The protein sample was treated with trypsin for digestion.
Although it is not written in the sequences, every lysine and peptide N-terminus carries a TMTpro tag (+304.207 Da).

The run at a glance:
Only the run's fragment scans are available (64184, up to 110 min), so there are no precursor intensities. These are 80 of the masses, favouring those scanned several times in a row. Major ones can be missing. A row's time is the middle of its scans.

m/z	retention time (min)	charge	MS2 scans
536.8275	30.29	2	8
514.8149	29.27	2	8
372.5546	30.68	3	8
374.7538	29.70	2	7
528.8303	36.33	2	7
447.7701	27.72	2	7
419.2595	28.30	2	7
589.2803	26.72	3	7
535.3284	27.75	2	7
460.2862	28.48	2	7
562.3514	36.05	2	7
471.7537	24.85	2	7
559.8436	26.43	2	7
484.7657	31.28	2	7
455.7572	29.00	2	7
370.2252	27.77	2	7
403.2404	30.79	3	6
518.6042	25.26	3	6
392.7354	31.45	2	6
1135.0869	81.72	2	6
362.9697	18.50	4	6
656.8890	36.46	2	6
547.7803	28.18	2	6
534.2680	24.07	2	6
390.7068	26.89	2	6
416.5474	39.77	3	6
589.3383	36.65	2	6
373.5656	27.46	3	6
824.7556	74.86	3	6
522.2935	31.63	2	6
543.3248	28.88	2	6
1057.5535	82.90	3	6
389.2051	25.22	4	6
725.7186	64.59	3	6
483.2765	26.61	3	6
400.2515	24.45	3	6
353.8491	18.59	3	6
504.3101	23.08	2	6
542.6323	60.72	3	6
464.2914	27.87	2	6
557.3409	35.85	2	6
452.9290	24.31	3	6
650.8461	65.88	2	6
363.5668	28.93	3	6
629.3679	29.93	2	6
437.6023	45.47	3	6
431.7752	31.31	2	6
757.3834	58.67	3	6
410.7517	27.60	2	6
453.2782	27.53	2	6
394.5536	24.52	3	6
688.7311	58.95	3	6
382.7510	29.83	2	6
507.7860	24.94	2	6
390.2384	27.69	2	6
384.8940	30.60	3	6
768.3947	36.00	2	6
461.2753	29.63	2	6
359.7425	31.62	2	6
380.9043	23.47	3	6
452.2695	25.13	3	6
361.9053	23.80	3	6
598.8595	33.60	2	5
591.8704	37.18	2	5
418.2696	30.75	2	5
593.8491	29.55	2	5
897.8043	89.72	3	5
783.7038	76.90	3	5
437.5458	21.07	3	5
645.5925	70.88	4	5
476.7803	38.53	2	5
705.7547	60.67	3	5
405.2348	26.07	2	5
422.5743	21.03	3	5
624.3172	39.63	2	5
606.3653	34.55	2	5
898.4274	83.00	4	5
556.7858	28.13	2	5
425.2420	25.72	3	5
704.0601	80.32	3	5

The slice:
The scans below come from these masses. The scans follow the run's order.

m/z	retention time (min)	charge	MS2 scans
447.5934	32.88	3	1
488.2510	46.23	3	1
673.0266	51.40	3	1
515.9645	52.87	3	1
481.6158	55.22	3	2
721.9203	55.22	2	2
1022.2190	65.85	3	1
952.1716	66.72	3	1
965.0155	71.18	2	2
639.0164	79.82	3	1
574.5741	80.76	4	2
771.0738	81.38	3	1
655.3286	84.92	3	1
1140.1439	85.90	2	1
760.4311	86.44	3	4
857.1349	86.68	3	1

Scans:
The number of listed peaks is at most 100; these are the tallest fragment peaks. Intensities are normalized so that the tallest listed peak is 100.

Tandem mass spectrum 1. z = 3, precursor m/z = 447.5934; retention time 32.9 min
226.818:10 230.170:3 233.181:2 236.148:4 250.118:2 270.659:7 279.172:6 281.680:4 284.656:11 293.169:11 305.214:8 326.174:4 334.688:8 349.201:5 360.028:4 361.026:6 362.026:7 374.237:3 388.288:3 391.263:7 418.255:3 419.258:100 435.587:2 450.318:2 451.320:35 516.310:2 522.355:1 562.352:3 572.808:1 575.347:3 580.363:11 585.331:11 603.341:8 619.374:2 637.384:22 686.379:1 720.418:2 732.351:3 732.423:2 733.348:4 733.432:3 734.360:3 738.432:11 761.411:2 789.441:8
Fragment ions:
281.680 → y2-H2O++
305.214 → cleaved tag
391.263 → a1
419.258 → b1
451.320 → y1
516.310 → b2
562.352 → y2-H2O
575.347 → a3
580.363 → y2
585.331 → b3-H2O
603.341 → b3
619.374 → y3-H2O
637.384 → y3
686.379 → b4-H2O
720.418 → y4-H2O
738.432 → y4
761.411 → b5
Assignment: NPSTGEK
Confidence: 99%

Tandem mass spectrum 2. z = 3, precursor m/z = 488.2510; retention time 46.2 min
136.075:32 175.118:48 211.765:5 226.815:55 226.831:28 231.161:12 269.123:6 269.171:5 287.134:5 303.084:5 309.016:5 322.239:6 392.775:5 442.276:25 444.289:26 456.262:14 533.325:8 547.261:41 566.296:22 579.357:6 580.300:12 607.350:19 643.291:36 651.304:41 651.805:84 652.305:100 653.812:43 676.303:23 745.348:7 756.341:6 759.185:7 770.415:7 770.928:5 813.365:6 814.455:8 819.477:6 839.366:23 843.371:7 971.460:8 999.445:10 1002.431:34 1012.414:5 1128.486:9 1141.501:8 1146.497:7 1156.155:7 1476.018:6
Fragment ions:
136.075 → Y immonium
175.118 → y1
231.161 → b1++
287.134 → y2-NH3
547.261 → y4
580.300 → b6++
607.350 → b2-NH3
676.303 → y5
770.415 → b3-NH3
839.366 → y6
1002.431 → y7
Assignment: RYYEGWER
Confidence: 99%

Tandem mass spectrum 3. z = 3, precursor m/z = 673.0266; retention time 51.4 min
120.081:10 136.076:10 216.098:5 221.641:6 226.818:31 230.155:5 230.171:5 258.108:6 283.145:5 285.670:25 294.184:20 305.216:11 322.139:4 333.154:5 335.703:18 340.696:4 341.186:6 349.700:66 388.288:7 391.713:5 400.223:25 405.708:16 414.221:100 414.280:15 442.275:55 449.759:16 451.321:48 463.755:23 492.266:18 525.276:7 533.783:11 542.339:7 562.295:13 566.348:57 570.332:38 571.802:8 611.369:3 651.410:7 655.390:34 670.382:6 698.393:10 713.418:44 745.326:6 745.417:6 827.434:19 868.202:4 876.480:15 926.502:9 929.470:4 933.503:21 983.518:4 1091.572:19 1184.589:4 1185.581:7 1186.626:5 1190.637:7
Fragment ions:
120.081 → F immonium
136.076 → Y immonium
216.098 → GTG internal
221.641 → b1++
258.108 → QE internal
285.670 → b2++
305.216 → cleaved tag
322.139 → TGY internal
340.696 → b3-H2O++
341.186 → b3-NH3++
349.700 → b3++
405.708 → b4-NH3++
414.221 → b4++
414.280 → a1
442.275 → b1
451.321 → y1
463.755 → b5++
492.266 → b6++
533.783 → b7-H2O++
542.339 → a2
562.295 → b8-H2O++
566.348 → y2
570.332 → b2
698.393 → b3
713.418 → y3
827.434 → b4
876.480 → y4
926.502 → b5
933.503 → y5
983.518 → b6
1091.572 → y7
1190.637 → y8
Assignment: HQQEVGTGYFDK
Confidence: 99%

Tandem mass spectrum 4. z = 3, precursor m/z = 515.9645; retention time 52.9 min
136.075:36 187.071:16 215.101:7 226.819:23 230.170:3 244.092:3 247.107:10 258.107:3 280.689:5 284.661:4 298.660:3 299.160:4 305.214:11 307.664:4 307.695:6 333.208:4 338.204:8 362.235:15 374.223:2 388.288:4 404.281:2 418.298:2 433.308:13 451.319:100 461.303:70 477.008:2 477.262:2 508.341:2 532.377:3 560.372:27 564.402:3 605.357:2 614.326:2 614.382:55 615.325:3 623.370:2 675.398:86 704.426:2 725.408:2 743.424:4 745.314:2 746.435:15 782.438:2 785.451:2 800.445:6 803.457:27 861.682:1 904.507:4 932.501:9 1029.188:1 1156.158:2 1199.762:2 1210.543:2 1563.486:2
Fragment ions:
136.075 → Y immonium
187.071 → DA internal
215.101 → VD internal
244.092 → DAG internal
258.107 → AGE internal
305.214 → cleaved tag
307.695 → y2++
362.235 → b1
433.308 → a2
451.319 → y1
461.303 → b2
532.377 → a3
560.372 → b3
614.382 → y2
675.398 → b4
725.408 → y3-H2O
743.424 → y3
746.435 → b5
782.438 → y4-H2O
785.451 → b6-H2O
800.445 → y4
803.457 → b6
904.507 → a7
932.501 → b7
Assignment: GVVDAGEYK
Confidence: 99%

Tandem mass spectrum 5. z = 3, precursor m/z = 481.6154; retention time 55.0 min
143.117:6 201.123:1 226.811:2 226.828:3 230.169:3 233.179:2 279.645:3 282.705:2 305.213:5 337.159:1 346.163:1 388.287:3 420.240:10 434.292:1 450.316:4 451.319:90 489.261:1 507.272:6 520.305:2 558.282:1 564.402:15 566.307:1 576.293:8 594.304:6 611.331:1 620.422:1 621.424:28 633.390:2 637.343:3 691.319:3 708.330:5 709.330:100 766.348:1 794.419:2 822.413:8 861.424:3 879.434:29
Fragment ions:
282.705 → y2++
305.213 → cleaved tag
420.240 → b1
434.292 → y1-NH3
451.319 → y1
489.261 → b2-H2O
507.272 → b2
564.402 → y2
566.307 → a3
576.293 → b3-H2O
594.304 → b3
621.424 → y3
691.319 → b4-H2O
709.330 → b4
794.419 → a5
822.413 → b5
861.424 → b6-H2O
879.434 → b6
Assignment: DSSDLGLK
Confidence: 99%

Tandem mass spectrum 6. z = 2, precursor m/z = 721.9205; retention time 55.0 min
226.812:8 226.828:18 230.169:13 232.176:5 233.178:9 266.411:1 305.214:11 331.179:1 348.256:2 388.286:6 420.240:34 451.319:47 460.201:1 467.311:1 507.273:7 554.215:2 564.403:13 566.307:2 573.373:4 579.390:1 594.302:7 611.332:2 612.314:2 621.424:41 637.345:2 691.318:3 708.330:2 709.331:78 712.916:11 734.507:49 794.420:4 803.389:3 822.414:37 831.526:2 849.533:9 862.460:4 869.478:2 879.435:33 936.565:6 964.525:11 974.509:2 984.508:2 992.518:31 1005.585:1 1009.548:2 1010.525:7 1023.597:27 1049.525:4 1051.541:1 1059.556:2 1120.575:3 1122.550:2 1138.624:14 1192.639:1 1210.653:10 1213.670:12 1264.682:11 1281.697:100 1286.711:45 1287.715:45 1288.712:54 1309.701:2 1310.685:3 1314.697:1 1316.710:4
The same neutral mass as scan 5, at another charge and at about the same time. Shared peaks include scan 5's b2, b3, b4, b5, b6, y1, y2 and y3.
Fragment ions:
305.214 → cleaved tag
420.240 → b1
451.319 → y1
507.273 → b2
564.403 → y2
566.307 → a3
594.302 → b3
621.424 → y3
691.318 → b4-H2O
709.331 → b4
712.916 → prec-H2O++
734.507 → y4
794.420 → a5
822.414 → b5
831.526 → y5-H2O
849.533 → y5
879.435 → b6
936.565 → y6
964.525 → a7
974.509 → b7-H2O
992.518 → b7
1005.585 → y7-H2O
1023.597 → y7
Assignment: DSSDLGLK
Confidence: 99%

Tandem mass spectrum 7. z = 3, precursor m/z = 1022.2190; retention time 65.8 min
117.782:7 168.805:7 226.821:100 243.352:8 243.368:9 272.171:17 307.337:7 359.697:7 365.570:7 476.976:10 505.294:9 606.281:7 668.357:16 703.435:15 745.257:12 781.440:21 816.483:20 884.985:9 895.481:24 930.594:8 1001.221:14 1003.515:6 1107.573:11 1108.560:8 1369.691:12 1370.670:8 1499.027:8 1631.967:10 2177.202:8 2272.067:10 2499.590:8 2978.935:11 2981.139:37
Fragment ions:
505.294 → b2
668.357 → b3
781.440 → b4
895.481 → b5
1107.573 → b7
1369.691 → b9
1631.967 → y9-CH4SO
Assignment: AEYINPDYVPEPEKM[+15.9949]NVK
Confidence: 90%

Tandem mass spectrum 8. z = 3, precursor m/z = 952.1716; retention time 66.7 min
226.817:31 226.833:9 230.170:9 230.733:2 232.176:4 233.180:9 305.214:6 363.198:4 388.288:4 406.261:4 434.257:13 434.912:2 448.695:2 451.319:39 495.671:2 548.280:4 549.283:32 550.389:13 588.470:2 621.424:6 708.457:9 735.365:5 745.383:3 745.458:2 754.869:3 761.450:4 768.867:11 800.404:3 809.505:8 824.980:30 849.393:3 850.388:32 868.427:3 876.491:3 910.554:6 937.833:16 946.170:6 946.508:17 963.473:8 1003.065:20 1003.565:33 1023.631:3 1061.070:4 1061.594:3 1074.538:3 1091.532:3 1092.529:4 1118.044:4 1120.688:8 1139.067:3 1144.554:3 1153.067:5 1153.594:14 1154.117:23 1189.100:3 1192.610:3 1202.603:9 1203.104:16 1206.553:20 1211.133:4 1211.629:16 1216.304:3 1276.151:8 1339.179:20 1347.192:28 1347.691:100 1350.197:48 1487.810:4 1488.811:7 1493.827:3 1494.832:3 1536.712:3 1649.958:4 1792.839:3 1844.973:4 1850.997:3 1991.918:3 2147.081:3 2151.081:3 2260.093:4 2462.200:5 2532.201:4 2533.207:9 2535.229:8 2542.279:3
Fragment ions:
305.214 → cleaved tag
406.261 → a1
434.257 → b1
451.319 → y1
549.283 → b2
550.389 → y2
621.424 → y3
708.457 → y4
735.365 → b3
768.867 → b10++
809.505 → y5
824.980 → y13++
850.388 → b4
910.554 → y6
946.170 → prec-H2O+++
946.508 → prec-H2O+++ 13C
963.473 → b5
1003.065 → y16++
1003.565 → y16++ 13C
1023.631 → y7
1091.532 → b6
1092.529 → b6 13C
1120.688 → y8
1144.554 → b18-NH3++
1153.067 → b18++
1202.603 → b19++
1203.104 → b19++ 13C
1206.553 → b7
1211.133 → y19++
1536.712 → b10
Assignment: EDWDLQDSSRPTPLTTSAVK
Confidence: 99%

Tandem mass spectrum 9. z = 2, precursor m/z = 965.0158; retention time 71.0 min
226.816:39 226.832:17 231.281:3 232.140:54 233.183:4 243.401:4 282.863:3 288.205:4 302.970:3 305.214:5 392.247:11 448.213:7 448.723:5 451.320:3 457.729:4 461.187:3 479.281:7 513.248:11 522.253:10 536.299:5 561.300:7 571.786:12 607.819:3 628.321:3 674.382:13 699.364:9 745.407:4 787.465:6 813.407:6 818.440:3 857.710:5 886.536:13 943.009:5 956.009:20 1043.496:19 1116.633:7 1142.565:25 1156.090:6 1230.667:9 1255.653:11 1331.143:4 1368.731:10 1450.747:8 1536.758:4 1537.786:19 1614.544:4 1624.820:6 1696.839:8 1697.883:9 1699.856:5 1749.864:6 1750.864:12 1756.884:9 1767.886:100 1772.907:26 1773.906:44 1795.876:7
Fragment ions:
232.140 → y2
305.214 → cleaved tag
392.247 → b1
448.213 → y4
479.281 → b2
536.299 → b3
561.300 → y5
674.382 → y6
699.364 → b4
787.465 → y7
813.407 → b5
886.536 → y8
956.009 → prec-H2O++
1043.496 → b7
1116.633 → y10
1142.565 → b8
1230.667 → y11
1255.653 → b9
1368.731 → b10
1450.747 → y13
1537.786 → y14
1697.883 → b13
Assignment: SSGYNTEVILLTDGR
Confidence: 99%

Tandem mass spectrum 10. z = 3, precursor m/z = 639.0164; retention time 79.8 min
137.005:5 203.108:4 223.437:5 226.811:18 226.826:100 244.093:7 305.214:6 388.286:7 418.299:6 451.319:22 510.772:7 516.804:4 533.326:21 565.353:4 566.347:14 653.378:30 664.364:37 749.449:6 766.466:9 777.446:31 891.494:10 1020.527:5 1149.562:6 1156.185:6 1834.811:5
Fragment ions:
244.093 → NE internal
305.214 → cleaved tag
418.299 → b1
451.319 → y1
533.326 → b2
566.347 → y2
653.378 → y3
664.364 → b3
749.449 → a4
766.466 → y4
777.446 → b4
891.494 → b5
1020.527 → b6
Assignment: LDMLNEELSDK
Confidence: 99%

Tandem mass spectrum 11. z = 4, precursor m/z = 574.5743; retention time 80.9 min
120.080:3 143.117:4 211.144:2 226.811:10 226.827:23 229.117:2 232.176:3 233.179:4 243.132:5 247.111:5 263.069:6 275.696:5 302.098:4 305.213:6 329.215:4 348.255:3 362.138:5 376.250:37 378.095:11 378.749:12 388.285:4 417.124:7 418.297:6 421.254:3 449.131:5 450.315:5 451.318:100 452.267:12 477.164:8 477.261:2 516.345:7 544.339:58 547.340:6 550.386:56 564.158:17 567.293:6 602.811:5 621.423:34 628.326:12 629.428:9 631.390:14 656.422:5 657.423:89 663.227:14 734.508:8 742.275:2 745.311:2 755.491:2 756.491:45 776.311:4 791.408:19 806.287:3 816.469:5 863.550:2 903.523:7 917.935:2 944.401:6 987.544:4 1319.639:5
Fragment ions:
229.117 → DL internal
243.132 → LE internal
247.111 → VM[+15.9949] internal
263.069 → M[+15.9949]D internal
275.696 → y2++
302.098 → DDA internal
305.213 → cleaved tag
348.255 → a1
362.138 → VM[+15.9949]D internal
376.250 → b1
378.095 → M[+15.9949]DD internal
417.124 → DDAD internal
449.131 → M[+15.9949]DDA internal
451.318 → y1
477.164 → VM[+15.9949]DD internal
516.345 → a3
544.339 → b3
550.386 → y2
621.423 → y3
629.428 → a4
657.423 → b4
734.508 → y4
756.491 → b5
863.550 → y5
903.523 → b6
1319.639 → b10
Assignment: APAIVM[+15.9949]DDADLELAVK
Confidence: 99%
Likely also present: LEEDLGQPLFVR [z=3] - y3 421.254, b2 547.340, y5 631.390, b4 791.408, y7 816.469

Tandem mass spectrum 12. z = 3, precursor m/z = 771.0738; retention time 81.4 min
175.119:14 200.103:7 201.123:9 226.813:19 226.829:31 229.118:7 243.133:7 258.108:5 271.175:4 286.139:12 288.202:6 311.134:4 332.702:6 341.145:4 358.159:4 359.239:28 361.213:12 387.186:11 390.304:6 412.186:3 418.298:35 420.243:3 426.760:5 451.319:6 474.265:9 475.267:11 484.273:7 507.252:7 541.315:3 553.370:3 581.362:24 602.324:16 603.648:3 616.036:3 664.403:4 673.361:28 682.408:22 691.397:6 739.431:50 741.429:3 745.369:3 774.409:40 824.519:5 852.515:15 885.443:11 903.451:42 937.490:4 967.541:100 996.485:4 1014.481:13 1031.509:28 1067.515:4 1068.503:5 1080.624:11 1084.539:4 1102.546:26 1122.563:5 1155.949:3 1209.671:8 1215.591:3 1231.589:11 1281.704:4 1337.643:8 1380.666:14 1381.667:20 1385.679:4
Fragment ions:
175.119 → y1
200.103 → AQ internal
201.123 → LD-CO internal
229.118 → LD internal
243.133 → LE internal
258.108 → QE internal
271.175 → y2-NH3
286.139 → GLD internal
288.202 → y2
358.159 → DLE internal
359.239 → y3
387.186 → TGLD internal
390.304 → a1
418.298 → b1
474.265 → y4
507.252 → y9-H2O++
553.370 → a2
581.362 → b2
602.324 → y5
664.403 → b3-H2O
673.361 → y6
682.408 → b3
739.431 → b4
774.409 → y7
824.519 → a5
852.515 → b5
885.443 → y8-H2O
903.451 → y8
967.541 → b6
1014.481 → y9-NH3
1031.509 → y9
1080.624 → b7
1084.539 → y10-H2O
1102.546 → y10
1209.671 → b8
1231.589 → y11
Assignment: IYTGLDLEAQETAQDALR
Confidence: 99%

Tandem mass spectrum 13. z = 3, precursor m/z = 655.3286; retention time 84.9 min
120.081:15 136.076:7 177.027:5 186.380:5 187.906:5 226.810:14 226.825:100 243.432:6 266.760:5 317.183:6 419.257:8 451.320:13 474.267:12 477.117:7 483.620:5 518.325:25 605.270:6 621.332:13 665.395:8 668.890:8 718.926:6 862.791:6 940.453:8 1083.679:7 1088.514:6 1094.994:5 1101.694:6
Fragment ions:
120.081 → F immonium
419.257 → b1
474.267 → y4
518.325 → b2
621.332 → y5
665.395 → b3
940.453 → y8
Assignment: NVFETEDGFFGEIR
Confidence: 90%

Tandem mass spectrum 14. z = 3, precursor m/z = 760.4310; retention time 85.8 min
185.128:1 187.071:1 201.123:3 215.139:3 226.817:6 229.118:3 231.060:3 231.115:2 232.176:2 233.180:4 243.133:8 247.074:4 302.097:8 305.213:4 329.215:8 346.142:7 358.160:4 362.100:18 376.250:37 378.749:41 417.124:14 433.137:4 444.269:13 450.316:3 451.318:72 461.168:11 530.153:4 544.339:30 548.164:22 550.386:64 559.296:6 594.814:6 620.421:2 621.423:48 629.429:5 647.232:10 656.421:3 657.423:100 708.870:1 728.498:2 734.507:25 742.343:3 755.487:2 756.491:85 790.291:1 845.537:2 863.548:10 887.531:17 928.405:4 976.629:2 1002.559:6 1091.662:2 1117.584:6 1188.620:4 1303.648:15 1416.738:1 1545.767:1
Relative to scan 11, the neutral mass is about 16.00 Da lighter. The peaks in common include that scan's b3, b4, b5, y1, y2, y3, y4 and y5. Moved by the same mass: scan 11's b6 to 887.531, b10 to 1303.648.
Fragment ions:
185.128 → AI internal
187.071 → DA internal
201.123 → DL-CO internal
215.139 → LE-CO internal
229.118 → DL internal
231.060 → DD internal
231.115 → VM internal
243.133 → LE internal
247.074 → MD internal
302.097 → DDA internal
305.213 → cleaved tag
346.142 → VMD internal
358.160 → DLE internal
362.100 → MDD internal
376.250 → b1
417.124 → DDAD internal
433.137 → MDDA internal
451.318 → y1
461.168 → VMDD internal
544.339 → b3
550.386 → y2
621.423 → y3
629.429 → a4
657.423 → b4
728.498 → a5
734.507 → y4
756.491 → b5
845.537 → y5-H2O
863.548 → y5
887.531 → b6
976.629 → y6
1002.559 → b7
1091.662 → y7
1117.584 → b8
1188.620 → b9
1303.648 → b10
1416.738 → b11
1545.767 → b12
Assignment: APAIVMDDADLELAVK
Confidence: 99%

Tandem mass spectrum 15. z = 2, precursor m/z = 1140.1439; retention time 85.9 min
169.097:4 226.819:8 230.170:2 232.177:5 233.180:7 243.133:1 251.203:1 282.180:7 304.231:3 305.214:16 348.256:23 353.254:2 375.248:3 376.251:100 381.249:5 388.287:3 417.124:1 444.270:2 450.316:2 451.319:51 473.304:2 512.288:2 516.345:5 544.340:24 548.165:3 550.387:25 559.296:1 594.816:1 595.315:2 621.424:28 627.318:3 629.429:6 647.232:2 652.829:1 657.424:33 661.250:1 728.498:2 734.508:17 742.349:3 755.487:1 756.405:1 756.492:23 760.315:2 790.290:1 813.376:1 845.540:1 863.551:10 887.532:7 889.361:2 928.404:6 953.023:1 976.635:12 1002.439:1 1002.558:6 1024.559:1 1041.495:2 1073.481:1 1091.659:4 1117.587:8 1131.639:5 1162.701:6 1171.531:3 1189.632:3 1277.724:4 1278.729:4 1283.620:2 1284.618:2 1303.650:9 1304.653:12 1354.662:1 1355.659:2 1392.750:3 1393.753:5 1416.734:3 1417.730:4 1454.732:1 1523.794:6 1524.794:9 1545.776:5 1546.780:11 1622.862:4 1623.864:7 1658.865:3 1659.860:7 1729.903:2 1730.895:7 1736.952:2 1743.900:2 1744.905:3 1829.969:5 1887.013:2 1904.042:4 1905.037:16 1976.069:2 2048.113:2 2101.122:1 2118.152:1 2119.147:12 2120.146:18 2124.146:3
Same neutral mass as scan 14, in a different charge state and at about the same time. Shared peaks include scan 14's b12, y1, y2, y3, y4, y5, y6 and y7.
Fragment ions:
169.097 → PA internal
243.133 → LE internal
282.180 → PAI internal
305.214 → cleaved tag
348.256 → a1
376.251 → b1
381.249 → PAIV internal
417.124 → DDAD internal
451.319 → y1
473.304 → b2
512.288 → PAIVM internal
516.345 → a3
544.340 → b3
550.387 → y2
621.424 → y3
627.318 → PAIVMD internal
629.429 → a4
657.424 → b4
728.498 → a5
734.508 → y4
756.492 → b5
845.540 → y5-H2O
863.551 → y5
887.532 → b6
976.635 → y6
1002.558 → b7
1091.659 → y7
1117.587 → b8
1131.639 → prec-NH3++
1162.701 → y8
1277.724 → y9
1278.729 → y9 13C
1303.650 → b10
1304.653 → b10 13C
1392.750 → y10
1416.734 → b11
1417.730 → b11 13C
1523.794 → y11
1524.794 → y11 13C
1545.776 → b12
1622.862 → y12
1658.865 → b13
1659.860 → b13 13C
1729.903 → b14
1887.013 → y15-NH3
1904.042 → y15
Assignment: APAIVMDDADLELAVK
Confidence: 99%

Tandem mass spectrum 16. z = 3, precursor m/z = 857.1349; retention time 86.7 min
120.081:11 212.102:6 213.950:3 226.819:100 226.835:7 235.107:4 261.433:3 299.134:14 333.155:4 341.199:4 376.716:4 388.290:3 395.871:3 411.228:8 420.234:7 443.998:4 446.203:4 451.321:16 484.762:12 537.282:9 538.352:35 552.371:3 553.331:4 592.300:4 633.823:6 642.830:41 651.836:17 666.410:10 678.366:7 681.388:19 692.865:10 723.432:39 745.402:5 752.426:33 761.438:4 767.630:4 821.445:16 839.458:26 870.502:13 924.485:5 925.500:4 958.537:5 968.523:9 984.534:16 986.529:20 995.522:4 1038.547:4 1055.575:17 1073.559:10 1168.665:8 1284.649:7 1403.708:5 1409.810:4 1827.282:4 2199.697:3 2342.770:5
Fragment ions:
120.081 → F immonium
235.107 → SF internal
333.155 → ANF internal
451.321 → y1
538.352 → y2
553.331 → b2
666.410 → y3
681.388 → b4
723.432 → y4
752.426 → b5
821.445 → b6-H2O
839.458 → b6
870.502 → y5
958.537 → a7
968.523 → b7-H2O
986.529 → b7
1038.547 → y7-NH3
1055.575 → y7
1073.559 → b8
1168.665 → y8
1284.649 → b10-H2O
Assignment: TFGAASFSQTVLANFGQSK
Confidence: 99%

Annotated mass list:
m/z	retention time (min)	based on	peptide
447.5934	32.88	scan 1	NPSTGEK
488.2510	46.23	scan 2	RYYEGWER
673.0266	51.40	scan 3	HQQEVGTGYFDK
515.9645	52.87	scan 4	GVVDAGEYK
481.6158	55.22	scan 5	DSSDLGLK
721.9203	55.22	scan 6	DSSDLGLK
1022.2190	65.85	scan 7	AEYINPDYVPEPEKM[+15.9949]NVK
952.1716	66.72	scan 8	EDWDLQDSSRPTPLTTSAVK
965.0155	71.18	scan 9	SSGYNTEVILLTDGR
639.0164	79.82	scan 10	LDMLNEELSDK
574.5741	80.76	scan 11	APAIVM[+15.9949]DDADLELAVK
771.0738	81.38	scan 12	IYTGLDLEAQETAQDALR
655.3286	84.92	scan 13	NVFETEDGFFGEIR
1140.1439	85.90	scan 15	APAIVMDDADLELAVK
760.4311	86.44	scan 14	APAIVMDDADLELAVK
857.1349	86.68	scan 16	TFGAASFSQTVLANFGQSK